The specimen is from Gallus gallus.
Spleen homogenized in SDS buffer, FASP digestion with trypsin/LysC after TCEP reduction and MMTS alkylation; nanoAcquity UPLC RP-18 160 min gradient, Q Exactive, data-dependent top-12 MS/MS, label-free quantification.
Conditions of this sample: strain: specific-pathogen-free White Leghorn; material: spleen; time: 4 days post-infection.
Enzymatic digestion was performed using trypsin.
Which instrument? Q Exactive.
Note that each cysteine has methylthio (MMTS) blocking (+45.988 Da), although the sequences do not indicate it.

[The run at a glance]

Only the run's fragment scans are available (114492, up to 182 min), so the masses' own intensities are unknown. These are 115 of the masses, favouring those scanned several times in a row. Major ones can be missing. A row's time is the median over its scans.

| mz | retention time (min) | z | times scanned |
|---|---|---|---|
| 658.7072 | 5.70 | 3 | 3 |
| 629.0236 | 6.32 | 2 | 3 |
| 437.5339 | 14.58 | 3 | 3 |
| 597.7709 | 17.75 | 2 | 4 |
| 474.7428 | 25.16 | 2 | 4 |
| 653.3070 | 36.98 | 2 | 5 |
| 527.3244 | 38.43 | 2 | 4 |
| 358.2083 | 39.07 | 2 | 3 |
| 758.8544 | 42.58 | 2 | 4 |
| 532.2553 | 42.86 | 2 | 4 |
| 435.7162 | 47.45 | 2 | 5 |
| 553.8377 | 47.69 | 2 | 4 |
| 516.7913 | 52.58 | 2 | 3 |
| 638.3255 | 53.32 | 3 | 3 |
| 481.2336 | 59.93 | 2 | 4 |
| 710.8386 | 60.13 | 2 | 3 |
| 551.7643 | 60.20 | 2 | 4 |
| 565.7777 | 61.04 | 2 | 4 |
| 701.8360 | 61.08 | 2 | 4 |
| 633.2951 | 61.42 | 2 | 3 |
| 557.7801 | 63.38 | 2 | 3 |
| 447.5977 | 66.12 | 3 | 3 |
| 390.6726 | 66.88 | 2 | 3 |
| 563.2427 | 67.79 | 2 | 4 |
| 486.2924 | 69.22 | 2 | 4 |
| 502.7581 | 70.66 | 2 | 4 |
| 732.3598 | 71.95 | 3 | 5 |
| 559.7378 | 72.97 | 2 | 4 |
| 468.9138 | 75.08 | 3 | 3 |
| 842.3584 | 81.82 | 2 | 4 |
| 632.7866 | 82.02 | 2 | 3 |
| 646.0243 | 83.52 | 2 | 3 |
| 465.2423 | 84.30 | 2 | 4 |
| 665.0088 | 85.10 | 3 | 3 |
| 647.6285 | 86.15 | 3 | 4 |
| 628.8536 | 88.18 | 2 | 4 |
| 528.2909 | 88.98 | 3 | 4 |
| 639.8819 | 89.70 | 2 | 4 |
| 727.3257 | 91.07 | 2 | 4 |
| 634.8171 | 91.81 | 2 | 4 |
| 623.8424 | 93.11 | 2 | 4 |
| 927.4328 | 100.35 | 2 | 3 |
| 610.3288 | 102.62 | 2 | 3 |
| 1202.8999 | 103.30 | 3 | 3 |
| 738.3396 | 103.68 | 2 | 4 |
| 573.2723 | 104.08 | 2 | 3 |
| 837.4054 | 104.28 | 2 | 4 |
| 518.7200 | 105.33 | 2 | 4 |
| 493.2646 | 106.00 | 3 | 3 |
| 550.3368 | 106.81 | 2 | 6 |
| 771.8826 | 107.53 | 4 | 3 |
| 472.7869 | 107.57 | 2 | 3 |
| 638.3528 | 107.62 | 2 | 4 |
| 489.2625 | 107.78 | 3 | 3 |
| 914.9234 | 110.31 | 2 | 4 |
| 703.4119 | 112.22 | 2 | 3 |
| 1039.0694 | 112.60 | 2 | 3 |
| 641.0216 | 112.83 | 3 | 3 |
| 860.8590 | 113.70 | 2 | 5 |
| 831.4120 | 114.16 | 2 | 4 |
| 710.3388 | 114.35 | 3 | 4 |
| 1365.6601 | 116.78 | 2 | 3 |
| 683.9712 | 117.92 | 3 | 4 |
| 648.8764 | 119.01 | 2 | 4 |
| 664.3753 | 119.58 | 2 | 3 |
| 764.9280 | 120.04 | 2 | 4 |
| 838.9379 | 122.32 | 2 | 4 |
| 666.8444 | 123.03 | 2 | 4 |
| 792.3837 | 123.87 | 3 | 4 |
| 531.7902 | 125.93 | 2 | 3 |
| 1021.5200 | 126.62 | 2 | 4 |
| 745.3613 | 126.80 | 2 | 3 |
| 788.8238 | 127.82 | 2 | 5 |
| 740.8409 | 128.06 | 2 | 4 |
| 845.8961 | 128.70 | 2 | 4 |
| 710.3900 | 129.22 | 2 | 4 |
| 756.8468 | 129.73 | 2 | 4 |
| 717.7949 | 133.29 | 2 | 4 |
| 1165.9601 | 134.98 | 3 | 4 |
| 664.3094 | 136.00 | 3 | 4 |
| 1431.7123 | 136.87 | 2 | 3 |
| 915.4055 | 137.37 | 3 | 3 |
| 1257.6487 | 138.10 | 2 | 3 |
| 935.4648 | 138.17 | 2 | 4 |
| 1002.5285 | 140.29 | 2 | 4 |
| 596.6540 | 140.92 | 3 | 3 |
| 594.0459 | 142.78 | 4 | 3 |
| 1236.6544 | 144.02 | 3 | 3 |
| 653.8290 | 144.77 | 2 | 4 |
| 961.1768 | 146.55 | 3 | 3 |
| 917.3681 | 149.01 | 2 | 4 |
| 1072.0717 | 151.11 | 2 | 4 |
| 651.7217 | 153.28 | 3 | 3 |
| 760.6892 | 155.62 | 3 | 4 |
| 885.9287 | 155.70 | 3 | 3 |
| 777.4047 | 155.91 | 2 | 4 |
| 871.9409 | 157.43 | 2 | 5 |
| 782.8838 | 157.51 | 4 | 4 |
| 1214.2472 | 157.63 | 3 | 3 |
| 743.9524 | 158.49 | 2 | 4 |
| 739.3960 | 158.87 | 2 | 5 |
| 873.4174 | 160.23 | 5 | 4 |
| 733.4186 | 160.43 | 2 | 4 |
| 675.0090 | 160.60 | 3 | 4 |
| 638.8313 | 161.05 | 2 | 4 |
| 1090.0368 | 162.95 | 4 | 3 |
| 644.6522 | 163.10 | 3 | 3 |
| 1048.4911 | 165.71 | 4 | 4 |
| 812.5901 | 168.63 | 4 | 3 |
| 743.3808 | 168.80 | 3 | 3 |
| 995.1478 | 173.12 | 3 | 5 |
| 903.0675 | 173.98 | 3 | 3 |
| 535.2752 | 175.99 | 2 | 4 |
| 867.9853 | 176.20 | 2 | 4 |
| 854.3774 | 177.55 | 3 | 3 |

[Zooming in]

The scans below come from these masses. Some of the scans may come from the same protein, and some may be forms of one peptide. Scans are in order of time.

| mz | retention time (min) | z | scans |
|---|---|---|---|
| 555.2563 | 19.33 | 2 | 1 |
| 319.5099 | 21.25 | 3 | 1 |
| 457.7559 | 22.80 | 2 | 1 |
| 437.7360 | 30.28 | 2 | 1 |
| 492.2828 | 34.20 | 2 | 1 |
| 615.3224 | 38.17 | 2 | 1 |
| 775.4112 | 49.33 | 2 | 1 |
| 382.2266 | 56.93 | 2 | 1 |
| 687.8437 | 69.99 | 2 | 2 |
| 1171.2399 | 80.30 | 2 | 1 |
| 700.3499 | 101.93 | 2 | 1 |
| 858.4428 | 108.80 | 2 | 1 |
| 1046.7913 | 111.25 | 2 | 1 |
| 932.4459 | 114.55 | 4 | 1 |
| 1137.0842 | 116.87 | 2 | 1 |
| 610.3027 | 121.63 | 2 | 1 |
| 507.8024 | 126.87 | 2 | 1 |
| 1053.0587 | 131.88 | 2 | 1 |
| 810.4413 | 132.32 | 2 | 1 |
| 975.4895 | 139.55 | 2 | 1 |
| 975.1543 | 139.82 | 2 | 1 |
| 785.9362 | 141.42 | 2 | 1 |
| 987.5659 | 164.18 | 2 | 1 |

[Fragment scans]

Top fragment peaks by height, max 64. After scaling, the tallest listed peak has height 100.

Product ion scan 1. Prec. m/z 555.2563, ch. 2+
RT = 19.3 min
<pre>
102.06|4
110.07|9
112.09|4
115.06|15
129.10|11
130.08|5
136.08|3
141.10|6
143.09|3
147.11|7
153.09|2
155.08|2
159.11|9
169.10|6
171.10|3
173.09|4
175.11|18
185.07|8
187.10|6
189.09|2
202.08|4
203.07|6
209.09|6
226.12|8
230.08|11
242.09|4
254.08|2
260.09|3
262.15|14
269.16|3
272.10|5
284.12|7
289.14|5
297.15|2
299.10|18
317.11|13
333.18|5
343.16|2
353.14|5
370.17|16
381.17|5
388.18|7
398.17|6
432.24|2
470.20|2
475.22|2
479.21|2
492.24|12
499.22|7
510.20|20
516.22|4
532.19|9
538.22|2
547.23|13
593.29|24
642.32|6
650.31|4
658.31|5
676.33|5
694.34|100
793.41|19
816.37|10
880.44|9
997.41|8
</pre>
Ranked matches:
  GGDSVTTTESR - 99%
Protein: Neuropilin (NRP2, A0A8V1A7H4)
Assigned peaks:
Imm-E: 102.06
Imm-R-NH3: 112.09
a3: 202.08
b3: 230.08
int(GDS): 260.09
y2: 262.15
y5++: 297.15
b4-H2O: 299.10
b4: 317.11
b5-H2O: 398.17
y4-NH3: 475.22
y4: 492.24
b6-H2O: 499.22
y5: 593.29
y6-H2O: 676.33
y6: 694.34
y7: 793.41
y8: 880.44

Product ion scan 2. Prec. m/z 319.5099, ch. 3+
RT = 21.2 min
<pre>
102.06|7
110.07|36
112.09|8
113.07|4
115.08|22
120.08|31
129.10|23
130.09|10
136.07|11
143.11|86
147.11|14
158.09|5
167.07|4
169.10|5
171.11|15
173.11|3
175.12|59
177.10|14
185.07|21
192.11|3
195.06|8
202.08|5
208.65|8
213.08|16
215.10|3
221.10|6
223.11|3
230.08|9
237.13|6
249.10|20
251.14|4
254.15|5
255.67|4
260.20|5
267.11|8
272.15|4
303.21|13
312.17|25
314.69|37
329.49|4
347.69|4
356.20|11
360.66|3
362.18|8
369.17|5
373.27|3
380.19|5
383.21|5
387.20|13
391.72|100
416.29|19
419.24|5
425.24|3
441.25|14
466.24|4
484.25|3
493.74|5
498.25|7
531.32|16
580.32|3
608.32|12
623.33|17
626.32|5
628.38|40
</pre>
Ranked matches:
  VDNPDIKR - 99%
Protein: Hepatoma-derived growth factor-related protein 2 (HDGFRP2, A0A8V1A7X4)
Assigned peaks:
Imm-R-NH3: 112.09
y1-NH3: 158.09
y1: 175.12
y3++: 208.65
b2: 215.10
y2: 303.21
y5++: 314.69
y3: 416.29
y4: 531.32
y5: 628.38

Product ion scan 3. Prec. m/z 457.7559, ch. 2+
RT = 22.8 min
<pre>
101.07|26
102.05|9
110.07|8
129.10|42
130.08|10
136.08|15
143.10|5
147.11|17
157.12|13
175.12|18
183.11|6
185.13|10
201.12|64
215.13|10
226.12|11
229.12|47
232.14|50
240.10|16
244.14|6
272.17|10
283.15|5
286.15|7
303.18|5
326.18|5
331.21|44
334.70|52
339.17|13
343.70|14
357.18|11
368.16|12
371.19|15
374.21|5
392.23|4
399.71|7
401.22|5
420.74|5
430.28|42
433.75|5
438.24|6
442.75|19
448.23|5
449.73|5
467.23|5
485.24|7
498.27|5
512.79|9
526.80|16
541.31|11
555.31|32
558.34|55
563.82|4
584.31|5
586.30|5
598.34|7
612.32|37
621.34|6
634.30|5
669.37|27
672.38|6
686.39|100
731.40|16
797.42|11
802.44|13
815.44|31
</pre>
Ranked matches:
  VEQQVVGR - 99%
Protein: Pescadillo homolog (PES1, A0A8V0X2P8)
Assigned peaks:
Imm-Q: 101.07
Imm-E: 102.05
y1: 175.12
a2: 201.12
b2: 229.12
y2: 232.14
y3: 331.21
b3-H2O: 339.17
y6++: 343.70
b3: 357.18
y7-NH3++: 399.71
y4: 430.28
b4-H2O: 467.23
y5-NH3: 541.31
y5: 558.34
b5: 584.31
y6-NH3: 669.37
y6: 686.39
y7-H2O: 797.42
y7: 815.44

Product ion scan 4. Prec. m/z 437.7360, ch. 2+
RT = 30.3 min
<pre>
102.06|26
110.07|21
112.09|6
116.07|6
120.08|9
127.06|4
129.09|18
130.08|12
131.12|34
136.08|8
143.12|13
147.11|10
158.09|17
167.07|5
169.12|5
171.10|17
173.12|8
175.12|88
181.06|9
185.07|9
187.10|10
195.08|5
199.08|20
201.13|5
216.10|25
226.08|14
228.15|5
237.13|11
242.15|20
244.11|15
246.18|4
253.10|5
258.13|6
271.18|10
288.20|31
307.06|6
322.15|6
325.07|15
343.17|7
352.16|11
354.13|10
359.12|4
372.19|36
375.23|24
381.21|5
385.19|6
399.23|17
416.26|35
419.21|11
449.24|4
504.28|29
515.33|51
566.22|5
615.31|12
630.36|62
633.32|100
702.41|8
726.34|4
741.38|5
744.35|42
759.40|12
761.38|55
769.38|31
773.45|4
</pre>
Ranked matches:
  IQEESLR - 90%
Protein: Eukaryotic translation initiation factor 3 subunit C N-terminal domain-containing protein (A0A8V0X4N2)
Assigned peaks:
Imm-E: 102.06
Imm-R-NH3: 112.09
y1-NH3: 158.09
y1: 175.12
int(SL): 201.13
y2-NH3: 271.18
y2: 288.20
y6-H2O++: 372.19
y3: 375.23
y4: 504.28
y5-H2O: 615.31
y5: 633.32
y6-NH3: 744.35
y6: 761.38

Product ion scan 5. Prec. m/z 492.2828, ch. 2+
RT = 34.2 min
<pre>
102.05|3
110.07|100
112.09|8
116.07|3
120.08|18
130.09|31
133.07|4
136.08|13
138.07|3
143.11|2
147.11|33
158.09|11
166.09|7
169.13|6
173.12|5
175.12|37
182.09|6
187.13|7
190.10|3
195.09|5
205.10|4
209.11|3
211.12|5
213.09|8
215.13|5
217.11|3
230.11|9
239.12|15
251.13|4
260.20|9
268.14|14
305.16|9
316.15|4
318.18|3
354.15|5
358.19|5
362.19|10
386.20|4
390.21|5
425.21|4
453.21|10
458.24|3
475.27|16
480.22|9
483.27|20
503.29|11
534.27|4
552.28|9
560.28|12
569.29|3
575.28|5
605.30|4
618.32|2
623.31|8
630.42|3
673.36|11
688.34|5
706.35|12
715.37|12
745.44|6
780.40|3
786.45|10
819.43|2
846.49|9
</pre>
Ranked matches:
  HTDVVATLK - 90%
Protein: Hepatoma-derived growth factor-related protein 2 (HDGFRP2, A0A8V1A7X4)
Assigned peaks:
Imm-H: 110.07
y1-NH3: 130.09
y1: 147.11
a2: 211.12
b2: 239.12
y2: 260.20
int(TDV): 316.15
a4: 425.21
b4: 453.21
parent-H2O++: 483.27
b5-H2O: 534.27
b5: 552.28
b6-H2O: 605.30
b6: 623.31
y6: 630.42
b7-H2O: 706.35
y7: 745.44
b8-H2O: 819.43
y8: 846.49

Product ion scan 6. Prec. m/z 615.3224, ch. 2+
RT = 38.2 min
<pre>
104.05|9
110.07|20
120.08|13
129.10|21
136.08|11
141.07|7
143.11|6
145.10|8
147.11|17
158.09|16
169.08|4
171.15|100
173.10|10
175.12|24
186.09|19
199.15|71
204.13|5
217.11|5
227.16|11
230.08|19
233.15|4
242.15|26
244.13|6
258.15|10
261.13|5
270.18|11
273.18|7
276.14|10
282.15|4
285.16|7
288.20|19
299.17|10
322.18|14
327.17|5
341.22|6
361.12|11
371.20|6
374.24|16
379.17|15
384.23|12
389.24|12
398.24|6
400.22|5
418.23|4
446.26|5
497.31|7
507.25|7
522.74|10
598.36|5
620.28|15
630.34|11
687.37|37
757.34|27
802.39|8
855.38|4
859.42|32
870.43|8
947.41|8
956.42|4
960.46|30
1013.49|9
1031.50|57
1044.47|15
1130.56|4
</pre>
Ranked matches:
  VVATGDGPSGELK - 99%
Protein: Beta-glucuronidase (GUSB, A0A1L1RSD2)
Assigned peaks:
y1: 147.11
b2: 199.15
int(GDG): 230.08
b3: 270.18
y3: 389.24
y4: 446.26
y11-H2O++: 507.25
y6: 630.34
y7: 687.37
y8: 802.39
y9: 859.42
y10: 960.46
y11-H2O: 1013.49
y11: 1031.50
y12: 1130.56

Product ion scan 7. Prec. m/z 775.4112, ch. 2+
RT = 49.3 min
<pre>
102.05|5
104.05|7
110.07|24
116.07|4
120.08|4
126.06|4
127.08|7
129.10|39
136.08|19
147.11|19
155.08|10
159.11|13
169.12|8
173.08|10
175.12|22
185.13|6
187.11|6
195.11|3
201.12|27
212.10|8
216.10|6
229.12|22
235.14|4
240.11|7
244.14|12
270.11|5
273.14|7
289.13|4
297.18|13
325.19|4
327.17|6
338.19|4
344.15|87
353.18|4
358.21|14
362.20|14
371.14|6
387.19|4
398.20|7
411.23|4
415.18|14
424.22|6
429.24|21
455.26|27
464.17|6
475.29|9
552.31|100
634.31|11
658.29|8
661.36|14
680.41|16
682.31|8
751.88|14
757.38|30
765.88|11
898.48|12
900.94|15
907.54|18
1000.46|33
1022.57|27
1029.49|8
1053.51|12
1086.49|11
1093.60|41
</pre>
Ranked matches:
  IDDIADGAVKPPPNK - 99%
Protein: Hepatoma-derived growth factor-related protein 2 (HDGFRP2, A0A8V1A7X4)
Assigned peaks:
y1: 147.11
int(IA): 185.13
int(PP): 195.11
int(PN): 212.10
b2: 229.12
b3: 344.15
y3: 358.21
int(DDIA): 415.18
y4: 455.26
y5: 552.31
y13++: 661.36
y6: 680.41
y9: 907.54
y10: 1022.57
y11: 1093.60

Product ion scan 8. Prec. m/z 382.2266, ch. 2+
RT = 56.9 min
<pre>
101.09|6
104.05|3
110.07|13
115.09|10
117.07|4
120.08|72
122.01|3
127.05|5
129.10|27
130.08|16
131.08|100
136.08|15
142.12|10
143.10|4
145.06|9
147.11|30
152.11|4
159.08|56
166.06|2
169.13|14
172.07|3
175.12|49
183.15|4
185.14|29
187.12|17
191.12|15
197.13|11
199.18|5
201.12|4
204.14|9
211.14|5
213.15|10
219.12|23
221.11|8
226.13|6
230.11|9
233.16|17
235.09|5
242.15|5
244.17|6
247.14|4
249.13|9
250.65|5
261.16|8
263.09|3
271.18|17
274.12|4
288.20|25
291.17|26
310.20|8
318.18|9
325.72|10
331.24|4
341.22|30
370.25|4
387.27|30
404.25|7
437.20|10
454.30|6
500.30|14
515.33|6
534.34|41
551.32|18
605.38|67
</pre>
Ranked matches:
  SAAFVLR - 98%
Protein: Beta-glucuronidase (GUSB, A0A1L1RSD2)
Assigned peaks:
Imm-F: 120.08
a2: 131.08
b2: 159.08
y1: 175.12
b3: 230.11
int(FV): 247.14
y2-NH3: 271.18
y2: 288.20
int(AFV): 318.18
y3-NH3: 370.25
y3: 387.27
y4: 534.34
y5: 605.38

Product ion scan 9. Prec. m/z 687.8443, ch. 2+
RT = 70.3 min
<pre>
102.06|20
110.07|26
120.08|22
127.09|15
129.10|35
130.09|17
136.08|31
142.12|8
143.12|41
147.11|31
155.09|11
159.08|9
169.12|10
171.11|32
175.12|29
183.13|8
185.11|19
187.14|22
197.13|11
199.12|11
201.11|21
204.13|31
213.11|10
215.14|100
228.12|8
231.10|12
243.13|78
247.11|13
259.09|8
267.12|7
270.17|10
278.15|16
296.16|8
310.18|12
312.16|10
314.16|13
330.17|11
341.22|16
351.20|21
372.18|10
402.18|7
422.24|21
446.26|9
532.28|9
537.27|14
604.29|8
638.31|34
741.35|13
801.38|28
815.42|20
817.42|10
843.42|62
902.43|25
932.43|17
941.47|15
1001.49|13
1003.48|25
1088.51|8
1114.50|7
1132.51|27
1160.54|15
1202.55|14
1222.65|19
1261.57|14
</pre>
Ranked matches:
  ITDIDSGYYTVK - 99%
Protein: Zinc finger CCCH-type with G patch domain-containing protein (ZGPAT, A0A8V1A871)
Assigned peaks:
y1-NH3: 130.09
Imm-Y: 136.08
y1: 147.11
b2-H2O: 197.13
b2: 215.14
b3-H2O: 312.16
b3: 330.17
y7: 817.42
y8: 932.43
y10: 1160.54
Looks chimeric with: LEETTYTDAFGK, 2+, precursor 687.82. Ions: y2 204.13, b2 243.13, y3 351.20, b3 372.18, y4 422.24, y5 537.27, y6 638.31, y7 801.38, y8 902.43, y9 1003.48, y10 1132.51

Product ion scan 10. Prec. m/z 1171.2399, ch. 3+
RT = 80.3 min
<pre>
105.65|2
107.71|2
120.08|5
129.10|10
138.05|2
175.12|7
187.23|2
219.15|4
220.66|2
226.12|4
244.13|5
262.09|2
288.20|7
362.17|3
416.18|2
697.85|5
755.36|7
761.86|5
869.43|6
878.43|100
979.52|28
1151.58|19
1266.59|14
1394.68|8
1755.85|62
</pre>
Ranked matches: no peptide assigned

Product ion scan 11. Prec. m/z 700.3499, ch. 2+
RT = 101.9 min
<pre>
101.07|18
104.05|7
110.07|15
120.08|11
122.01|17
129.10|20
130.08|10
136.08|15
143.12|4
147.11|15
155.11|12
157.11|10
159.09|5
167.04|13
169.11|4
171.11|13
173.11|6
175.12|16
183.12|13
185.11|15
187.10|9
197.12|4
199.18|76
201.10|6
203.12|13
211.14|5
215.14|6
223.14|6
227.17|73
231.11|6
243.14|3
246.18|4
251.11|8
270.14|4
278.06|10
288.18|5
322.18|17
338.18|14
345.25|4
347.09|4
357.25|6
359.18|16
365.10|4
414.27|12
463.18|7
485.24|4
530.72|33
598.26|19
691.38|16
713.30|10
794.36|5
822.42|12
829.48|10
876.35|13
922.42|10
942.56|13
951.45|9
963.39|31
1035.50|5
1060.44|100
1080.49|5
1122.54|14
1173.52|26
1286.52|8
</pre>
Ranked matches:
  IILPSYDMEYR - 99%
Protein: Neuropilin (NRP2, A0A8V1A7H4)
Assigned peaks:
Imm-M: 104.05
Imm-Y: 136.08
y1-H2O: 157.11
y1: 175.12
a2: 199.18
int(LP): 211.14
b2: 227.17
y2: 338.18
int(PSYD): 463.18
y8++: 530.72
y4: 598.26
y5: 713.30
y6: 876.35
y7: 963.39
y8: 1060.44
y9: 1173.52
Looks chimeric with: VMQVLNADAIVVK, 2+, precursor 700.40. Ions: y2 246.18, y3 345.25, b3 359.18, y8 829.48, y9 942.56

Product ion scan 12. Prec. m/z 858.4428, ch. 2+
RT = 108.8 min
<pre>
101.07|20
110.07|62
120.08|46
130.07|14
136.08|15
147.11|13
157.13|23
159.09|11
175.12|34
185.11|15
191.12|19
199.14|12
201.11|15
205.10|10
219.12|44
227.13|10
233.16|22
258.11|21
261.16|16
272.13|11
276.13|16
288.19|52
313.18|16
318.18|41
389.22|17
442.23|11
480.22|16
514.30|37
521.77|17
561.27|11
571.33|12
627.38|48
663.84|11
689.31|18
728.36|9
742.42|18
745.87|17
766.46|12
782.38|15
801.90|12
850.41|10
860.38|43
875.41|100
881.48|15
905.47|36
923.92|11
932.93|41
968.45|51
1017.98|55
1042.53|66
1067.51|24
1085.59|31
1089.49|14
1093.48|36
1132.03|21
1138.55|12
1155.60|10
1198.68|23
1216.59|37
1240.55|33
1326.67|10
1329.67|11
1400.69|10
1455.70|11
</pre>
Ranked matches:
  LFEGNIHYDIPEIR - 99%
Protein: Neuropilin (NRP2, A0A8V1A7H4)
Assigned peaks:
Imm-H: 110.07
Imm-F: 120.08
Imm-Y: 136.08
y1: 175.12
a2: 233.16
b2: 261.16
y4: 514.30
y8++: 521.77
b5: 561.27
y5: 627.38
y11++: 663.84
y12++: 728.36
y6: 742.42
y13++: 801.90
y7: 905.47
y8: 1042.53
b9: 1089.49
y9: 1155.60
y11: 1326.67
y12: 1455.70

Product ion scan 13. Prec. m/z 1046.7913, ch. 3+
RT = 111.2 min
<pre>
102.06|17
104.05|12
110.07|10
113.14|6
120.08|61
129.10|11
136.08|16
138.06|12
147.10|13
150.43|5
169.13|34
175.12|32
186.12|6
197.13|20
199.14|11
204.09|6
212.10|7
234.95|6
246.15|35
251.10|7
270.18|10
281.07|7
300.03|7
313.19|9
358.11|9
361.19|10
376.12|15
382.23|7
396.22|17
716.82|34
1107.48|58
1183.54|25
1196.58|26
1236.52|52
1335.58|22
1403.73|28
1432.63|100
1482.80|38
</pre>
Ranked matches:
  VVAPTQEDDVEMDEFPVEGETAEQMDAR with an M+1 precursor - 90%
Protein: Pescadillo homolog (PES1, A0A8V0X2P8)
Assigned peaks:
Imm-E: 102.06
Imm-M: 104.05
Imm-F: 120.08
int(PV-CO): 169.13
y1: 175.12
int(PV): 197.13
b2: 199.14
y2: 246.15
b3: 270.18
int(EMD-H2O): 358.11
y3: 361.19
int(EMD): 376.12
y13++: 716.82
y10: 1107.48
b11: 1183.54
y11: 1236.52
y12: 1335.58
y13: 1432.63

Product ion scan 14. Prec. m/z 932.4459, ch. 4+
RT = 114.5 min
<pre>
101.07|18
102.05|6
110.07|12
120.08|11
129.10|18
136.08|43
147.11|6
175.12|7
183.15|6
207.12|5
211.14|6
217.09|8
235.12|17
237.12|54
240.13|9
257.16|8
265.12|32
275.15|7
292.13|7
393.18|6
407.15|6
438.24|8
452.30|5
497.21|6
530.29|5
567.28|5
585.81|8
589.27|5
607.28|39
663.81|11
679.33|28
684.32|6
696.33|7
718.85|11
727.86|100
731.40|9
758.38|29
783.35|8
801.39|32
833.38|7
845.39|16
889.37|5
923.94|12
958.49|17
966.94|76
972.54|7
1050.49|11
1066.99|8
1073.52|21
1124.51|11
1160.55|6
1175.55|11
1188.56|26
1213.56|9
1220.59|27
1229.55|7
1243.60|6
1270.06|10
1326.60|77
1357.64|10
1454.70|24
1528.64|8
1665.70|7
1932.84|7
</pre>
Ranked matches:
  TYQKPIIQSEYGADSIPGLHSDPPAMFSEEYQK - 99%
Protein: Beta-glucuronidase (GUSB, A0A1L1RSD2)
Assigned peaks:
Imm-Q: 101.07
Imm-H: 110.07
Imm-F: 120.08
Imm-Y: 136.08
int(PI-CO): 183.15
int(PI): 211.14
a2: 237.12
y2-H2O: 257.16
b2: 265.12
int(YQ): 292.13
b3: 393.18
int(YGAD): 407.15
y3: 438.24
b9++: 530.29
y4: 567.28
b10-H2O++: 585.81
int(PGLHSD): 607.28
y11++: 663.81
y5: 696.33
b6: 731.40
y6: 783.35
y14++: 833.38
y17++: 966.94
b8: 972.54
y19++: 1066.99
y20++: 1124.51
y22++: 1188.56
y10: 1229.55
y23++: 1270.06
y11: 1326.60
y13: 1528.64
y14: 1665.70

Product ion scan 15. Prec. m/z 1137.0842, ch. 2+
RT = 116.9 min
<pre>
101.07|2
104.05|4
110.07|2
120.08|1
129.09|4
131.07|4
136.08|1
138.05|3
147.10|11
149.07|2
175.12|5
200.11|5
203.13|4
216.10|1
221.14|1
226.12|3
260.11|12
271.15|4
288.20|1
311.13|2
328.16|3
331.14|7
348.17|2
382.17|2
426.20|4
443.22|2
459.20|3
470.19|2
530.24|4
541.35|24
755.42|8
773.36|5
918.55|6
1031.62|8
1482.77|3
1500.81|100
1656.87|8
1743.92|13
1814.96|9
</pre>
Ranked matches:
  MQAQASGVPQEDIYTLPVGIR - 99%
Protein: Beta-glucuronidase (GUSB, A0A1L1RSD2)
Assigned peaks:
Imm-Q: 101.07
Imm-M: 104.05
Imm-Y: 136.08
y1: 175.12
int(ASG): 216.10
int(PQ): 226.12
b2: 260.11
y2: 288.20
int(QAQ): 328.16
b3: 331.14
b4: 459.20
int(PQED): 470.19
b5: 530.24
y5: 541.35
b8: 773.36
y8: 918.55
y9: 1031.62
y13: 1500.81
y16: 1743.92
y17: 1814.96

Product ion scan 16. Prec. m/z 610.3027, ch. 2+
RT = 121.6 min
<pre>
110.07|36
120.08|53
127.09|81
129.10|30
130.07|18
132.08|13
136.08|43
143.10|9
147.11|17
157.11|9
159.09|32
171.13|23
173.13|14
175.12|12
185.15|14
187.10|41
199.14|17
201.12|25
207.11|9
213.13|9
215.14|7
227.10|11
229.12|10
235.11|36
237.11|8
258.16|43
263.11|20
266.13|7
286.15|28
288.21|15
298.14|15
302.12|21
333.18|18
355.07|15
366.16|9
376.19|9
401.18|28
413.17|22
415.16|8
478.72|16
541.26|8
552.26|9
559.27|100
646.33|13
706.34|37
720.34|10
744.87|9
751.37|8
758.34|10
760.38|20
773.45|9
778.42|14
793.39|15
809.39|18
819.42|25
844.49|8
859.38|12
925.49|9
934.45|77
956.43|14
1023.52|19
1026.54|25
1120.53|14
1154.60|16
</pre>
Ranked matches:
  VWDLFPEADK - 99%
Protein: Eukaryotic translation initiation factor 3 subunit C N-terminal domain-containing protein (A0A8V0X4N2)
Assigned peaks:
Imm-F: 120.08
y1: 147.11
Imm-W: 159.09
a2: 258.16
b2: 286.15
int(PEA): 298.14
y3: 333.18
int(DLF): 376.19
b3: 401.18
int(PEAD): 413.17
y5-H2O: 541.26
y9-NH3++: 552.26
y5: 559.27
y6: 706.34
y7: 819.42
y8: 934.45
y9: 1120.53

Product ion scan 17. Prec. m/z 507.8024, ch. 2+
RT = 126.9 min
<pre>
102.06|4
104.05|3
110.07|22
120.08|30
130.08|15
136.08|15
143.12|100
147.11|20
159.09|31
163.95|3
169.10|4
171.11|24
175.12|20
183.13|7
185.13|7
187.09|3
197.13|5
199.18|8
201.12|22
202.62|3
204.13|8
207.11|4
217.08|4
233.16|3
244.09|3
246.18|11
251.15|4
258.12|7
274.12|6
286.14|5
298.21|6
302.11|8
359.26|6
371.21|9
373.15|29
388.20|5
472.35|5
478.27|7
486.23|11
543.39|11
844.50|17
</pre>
Ranked matches:
  GLDWALIVK - 99%
Protein: Beta-glucuronidase (GUSB, A0A1L1RSD2)
Assigned peaks:
a2: 143.12
y1: 147.11
Imm-W: 159.09
b2: 171.11
int(AL): 185.13
y2: 246.18
int(WA): 258.12
int(DW-CO): 274.12
b3: 286.14
int(ALI): 298.21
int(DW): 302.11
y3: 359.26
int(WAL): 371.21
int(DWA): 373.15
y4: 472.35
int(LDWA): 486.23
y5: 543.39
y7: 844.50

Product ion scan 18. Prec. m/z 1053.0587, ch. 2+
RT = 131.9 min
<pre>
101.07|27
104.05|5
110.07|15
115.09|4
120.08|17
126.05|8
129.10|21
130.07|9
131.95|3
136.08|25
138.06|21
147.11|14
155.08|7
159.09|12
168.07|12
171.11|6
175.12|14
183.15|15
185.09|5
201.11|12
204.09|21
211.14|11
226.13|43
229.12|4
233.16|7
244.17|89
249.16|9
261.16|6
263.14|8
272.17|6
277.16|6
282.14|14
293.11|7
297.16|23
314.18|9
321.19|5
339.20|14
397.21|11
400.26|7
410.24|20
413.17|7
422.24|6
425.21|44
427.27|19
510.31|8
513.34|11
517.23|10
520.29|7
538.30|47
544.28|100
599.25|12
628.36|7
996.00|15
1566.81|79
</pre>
Ranked matches:
  IPQAQPGEEWLQVDLGVPK with an M+1 precursor - 99%
Protein: Neuropilin (NRP2, A0A8V1A7H4)
Assigned peaks:
Imm-Q: 101.07
y1-H2O: 129.10
y1: 147.11
Imm-W: 159.09
a2: 183.15
b2: 211.14
y2: 244.17
int(PQA): 297.16
b3-H2O: 321.19
b3: 339.20
y4: 400.26
b4: 410.24
int(PGEE): 413.17
int(PQAQ): 425.21
a5: 510.31
y5: 513.34
b5-H2O: 520.29
b5: 538.30
int(PGEEW): 599.25
y6: 628.36
y14: 1566.81

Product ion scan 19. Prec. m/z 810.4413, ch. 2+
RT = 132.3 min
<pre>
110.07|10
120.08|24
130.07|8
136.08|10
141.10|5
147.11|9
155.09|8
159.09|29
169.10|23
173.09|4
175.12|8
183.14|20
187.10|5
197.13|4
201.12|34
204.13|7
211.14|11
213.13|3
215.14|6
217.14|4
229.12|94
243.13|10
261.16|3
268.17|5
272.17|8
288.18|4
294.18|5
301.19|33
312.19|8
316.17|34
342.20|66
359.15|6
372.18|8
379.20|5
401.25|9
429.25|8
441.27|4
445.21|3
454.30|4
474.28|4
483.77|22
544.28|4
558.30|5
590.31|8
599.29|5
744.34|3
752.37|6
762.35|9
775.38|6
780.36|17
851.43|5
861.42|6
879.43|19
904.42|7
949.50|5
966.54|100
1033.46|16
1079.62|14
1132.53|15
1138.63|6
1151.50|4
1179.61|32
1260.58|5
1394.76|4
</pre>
Ranked matches:
  DLLVPLTSSMYVPGK - 90%
Protein: Prefoldin subunit 5 (PFDN5, A0A1D5NXK7)
Assigned peaks:
Imm-Y: 136.08
a2: 201.12
y2: 204.13
b2: 229.12
int(PLT-H2O): 294.18
y3: 301.19
int(PLT): 312.19
b3: 342.20
b4: 441.27
y11++: 590.31
y11: 1179.61

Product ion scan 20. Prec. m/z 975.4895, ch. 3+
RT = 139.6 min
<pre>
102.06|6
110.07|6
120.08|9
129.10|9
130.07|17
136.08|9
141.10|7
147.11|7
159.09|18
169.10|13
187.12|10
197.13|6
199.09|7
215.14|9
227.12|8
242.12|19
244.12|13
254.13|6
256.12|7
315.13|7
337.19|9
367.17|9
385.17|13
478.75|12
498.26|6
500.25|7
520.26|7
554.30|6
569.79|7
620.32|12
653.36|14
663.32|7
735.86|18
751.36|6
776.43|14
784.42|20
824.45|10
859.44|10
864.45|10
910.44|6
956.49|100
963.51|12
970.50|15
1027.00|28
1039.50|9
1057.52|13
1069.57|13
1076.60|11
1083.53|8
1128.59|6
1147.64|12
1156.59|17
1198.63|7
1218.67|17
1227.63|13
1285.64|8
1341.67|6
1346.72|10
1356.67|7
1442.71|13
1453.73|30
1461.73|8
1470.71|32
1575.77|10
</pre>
Ranked matches:
  NRPSVVMWSVANEPASELPPAAYYFK with an M+1 precursor - 99%
Protein: Beta-glucuronidase (GUSB, A0A1L1RSD2)
Assigned peaks:
Imm-E: 102.06
Imm-F: 120.08
y1-H2O: 129.10
Imm-Y: 136.08
y1: 147.11
Imm-W: 159.09
b2-NH3: 254.13
int(ANE): 315.13
int(PPAA): 337.19
int(EPAS): 385.17
y8++: 478.75
int(PASEL): 498.26
int(PPAAY): 500.25
b9-H2O++: 520.26
b5: 554.30
b10-H2O++: 569.79
y4: 620.32
b6: 653.36
int(PPAAYY): 663.32
b13++: 735.86
b7: 784.42
y7: 859.44
y8: 956.49
b8: 970.50
b9-H2O: 1039.50
b9: 1057.52
y9: 1069.57
a10: 1128.59
b10: 1156.59
y10: 1198.63
b11: 1227.63
y11: 1285.64
b12: 1341.67
y12: 1356.67
y13: 1453.73
b13: 1470.71

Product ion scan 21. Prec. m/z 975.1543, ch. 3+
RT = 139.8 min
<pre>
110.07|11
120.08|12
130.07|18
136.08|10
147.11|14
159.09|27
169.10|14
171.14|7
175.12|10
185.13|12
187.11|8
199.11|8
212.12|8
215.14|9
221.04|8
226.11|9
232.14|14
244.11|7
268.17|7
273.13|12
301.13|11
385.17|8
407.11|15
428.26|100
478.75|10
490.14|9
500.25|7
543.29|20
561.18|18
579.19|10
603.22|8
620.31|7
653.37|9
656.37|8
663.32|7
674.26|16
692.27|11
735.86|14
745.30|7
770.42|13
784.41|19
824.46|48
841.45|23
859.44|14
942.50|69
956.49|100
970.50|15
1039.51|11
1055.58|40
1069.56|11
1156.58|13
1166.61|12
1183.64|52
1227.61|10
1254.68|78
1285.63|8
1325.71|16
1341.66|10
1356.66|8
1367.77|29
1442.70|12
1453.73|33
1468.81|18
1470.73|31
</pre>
Ranked matches:
  NRPSVVMWSVANEPASELPPAAYYFK - 99%
Protein: Beta-glucuronidase (GUSB, A0A1L1RSD2)
Assigned peaks:
Imm-F: 120.08
Imm-Y: 136.08
y1: 147.11
Imm-W: 159.09
int(EPAS): 385.17
y8++: 478.75
int(PPAAY): 500.25
y4: 620.31
b6: 653.37
b13++: 735.86
b7: 784.41
y7: 859.44
y8: 956.49
b8: 970.50
b9-H2O: 1039.51
y9: 1069.56
b10: 1156.58
b11: 1227.61
y11: 1285.63
b12: 1341.66
y12: 1356.66
y13: 1453.73
b13: 1470.73

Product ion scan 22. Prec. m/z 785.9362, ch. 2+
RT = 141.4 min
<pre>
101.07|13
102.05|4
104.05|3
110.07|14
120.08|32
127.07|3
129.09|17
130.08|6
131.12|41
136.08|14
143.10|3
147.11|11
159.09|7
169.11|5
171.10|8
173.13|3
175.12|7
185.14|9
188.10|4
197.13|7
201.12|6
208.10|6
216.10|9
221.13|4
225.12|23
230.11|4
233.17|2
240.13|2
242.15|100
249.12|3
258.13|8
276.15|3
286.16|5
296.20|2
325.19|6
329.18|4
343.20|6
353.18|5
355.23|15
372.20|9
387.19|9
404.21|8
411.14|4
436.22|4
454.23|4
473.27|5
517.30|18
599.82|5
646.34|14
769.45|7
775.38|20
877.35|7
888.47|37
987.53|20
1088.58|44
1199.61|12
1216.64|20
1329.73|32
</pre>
Ranked matches:
  LQLQTVLEELQEK - 99%
Protein: Small ribosomal subunit protein mS23 (MRPS23, E1C2E9)
Assigned peaks:
Imm-Q: 101.07
y1-NH3: 130.08
int(TV-CO): 173.13
int(TV): 201.12
b2-NH3: 225.12
int(QT): 230.11
b2: 242.15
y2: 276.15
int(LQT-H2O): 325.19
int(LQT): 343.20
b3: 355.23
y3-NH3: 387.19
y3: 404.21
y7-NH3++: 436.22
y4: 517.30
y10-H2O++: 599.82
y5: 646.34
y6: 775.38
y7: 888.47
y8: 987.53
y9: 1088.58
y10-NH3: 1199.61
y10: 1216.64
y11: 1329.73

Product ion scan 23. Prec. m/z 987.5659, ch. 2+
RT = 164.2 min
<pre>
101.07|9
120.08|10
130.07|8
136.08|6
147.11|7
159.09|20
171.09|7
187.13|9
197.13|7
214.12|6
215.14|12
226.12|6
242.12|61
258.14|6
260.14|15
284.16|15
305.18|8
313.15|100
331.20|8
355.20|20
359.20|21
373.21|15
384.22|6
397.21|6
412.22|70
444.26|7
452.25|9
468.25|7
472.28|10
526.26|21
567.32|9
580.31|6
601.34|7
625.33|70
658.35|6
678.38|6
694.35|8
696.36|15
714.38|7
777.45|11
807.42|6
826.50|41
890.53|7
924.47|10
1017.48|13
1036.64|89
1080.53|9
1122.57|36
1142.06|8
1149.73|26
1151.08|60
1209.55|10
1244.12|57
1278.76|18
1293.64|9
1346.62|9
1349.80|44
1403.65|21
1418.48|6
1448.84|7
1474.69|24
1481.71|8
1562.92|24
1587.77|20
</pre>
Ranked matches:
  [Acetyl]-AQAVNVAELPLPQLEVLK - 99%
Protein: Prefoldin subunit 5 (PFDN5, A0A1D5NXK7)
Assigned peaks:
Imm-Q: 101.07
y1: 147.11
a2: 214.12
int(PQ): 226.12
b2: 242.12
b3: 313.15
a4: 384.22
b4: 412.22
int(PQLE): 468.25
b5: 526.26
int(PQLEV): 567.32
b6: 625.33
b7: 696.36
y7: 826.50
y9: 1036.64
y10: 1149.73
y11: 1278.76
y12: 1349.80
y14: 1562.92

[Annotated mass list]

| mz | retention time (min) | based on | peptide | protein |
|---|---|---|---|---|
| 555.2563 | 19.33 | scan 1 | GGDSVTTTESR | NRP2 |
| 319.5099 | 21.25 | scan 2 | VDNPDIKR | HDGFRP2 |
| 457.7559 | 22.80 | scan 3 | VEQQVVGR | PES1 |
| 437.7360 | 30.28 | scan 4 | IQEESLR | Eukaryotic translation initiation factor 3 subunit C N-terminal domain-containing protein (A0A8V0X4N2) |
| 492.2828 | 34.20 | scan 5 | HTDVVATLK | HDGFRP2 |
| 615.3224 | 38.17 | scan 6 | VVATGDGPSGELK | GUSB |
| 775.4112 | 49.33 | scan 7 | IDDIADGAVKPPPNK | HDGFRP2 |
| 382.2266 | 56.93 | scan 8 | SAAFVLR | GUSB |
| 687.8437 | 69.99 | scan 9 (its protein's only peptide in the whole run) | ITDIDSGYYTVK | ZGPAT (rests on one peptide) |
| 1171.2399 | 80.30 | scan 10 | unknown | - |
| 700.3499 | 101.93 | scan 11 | IILPSYDMEYR | NRP2 |
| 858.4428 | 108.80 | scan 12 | LFEGNIHYDIPEIR | NRP2 |
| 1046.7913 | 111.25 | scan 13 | VVAPTQEDDVEMDEFPVEGETAEQMDAR with an M+1 precursor | PES1 |
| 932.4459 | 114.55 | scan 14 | TYQKPIIQSEYGADSIPGLHSDPPAMFSEEYQK | GUSB |
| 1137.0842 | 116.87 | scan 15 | MQAQASGVPQEDIYTLPVGIR | GUSB |
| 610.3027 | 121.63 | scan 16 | VWDLFPEADK | Eukaryotic translation initiation factor 3 subunit C N-terminal domain-containing protein (A0A8V0X4N2) |
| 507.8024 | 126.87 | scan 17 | GLDWALIVK | GUSB |
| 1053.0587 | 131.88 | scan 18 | IPQAQPGEEWLQVDLGVPK with an M+1 precursor | NRP2 |
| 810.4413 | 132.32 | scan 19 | DLLVPLTSSMYVPGK | PFDN5 |
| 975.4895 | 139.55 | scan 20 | NRPSVVMWSVANEPASELPPAAYYFK with an M+1 precursor | GUSB |
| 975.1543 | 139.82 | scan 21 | NRPSVVMWSVANEPASELPPAAYYFK | GUSB |
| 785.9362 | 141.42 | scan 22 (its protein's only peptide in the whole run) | LQLQTVLEELQEK | MRPS23 (rests on one peptide) |
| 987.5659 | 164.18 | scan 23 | [Acetyl]-AQAVNVAELPLPQLEVLK | PFDN5 |

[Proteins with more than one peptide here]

- Scans 1, 11, 12 and 18: 4 peptides of Neuropilin (NRP2, A0A8V1A7H4). These scans cover residues 478-496, 508-518, 548-561 and 763-773 of its 957 residues.
- Scans 2, 5 and 7: 3 peptides of Hepatoma-derived growth factor-related protein 2 (HDGFRP2, A0A8V1A7X4). These scans cover residues 25-39, 464-471 and 492-500 of its 641 residues.
- Scans 3 and 13: 2 peptides of Pescadillo homolog (PES1, A0A8V0X2P8). These scans cover residues 287-314 and 384-391 of its 587 residues.
- Scans 4 and 16: 2 peptides of Eukaryotic translation initiation factor 3 subunit C N-terminal domain-containing protein (A0A8V0X4N2). These scans cover residues 297-306 and 315-321 of its 343 residues.
- Scans 6, 8, 14, 15, 17, 20 and 21: 6 peptides of Beta-glucuronidase (GUSB, A0A1L1RSD2). These scans cover residues 279-291, 317-337, 370-378, 449-474, 541-573 and 627-633 of its 670 residues.
- Scans 19 and 23: 2 peptides of Prefoldin subunit 5 (PFDN5, A0A1D5NXK7). These scans cover residues 2-19 and 61-75 of its 155 residues.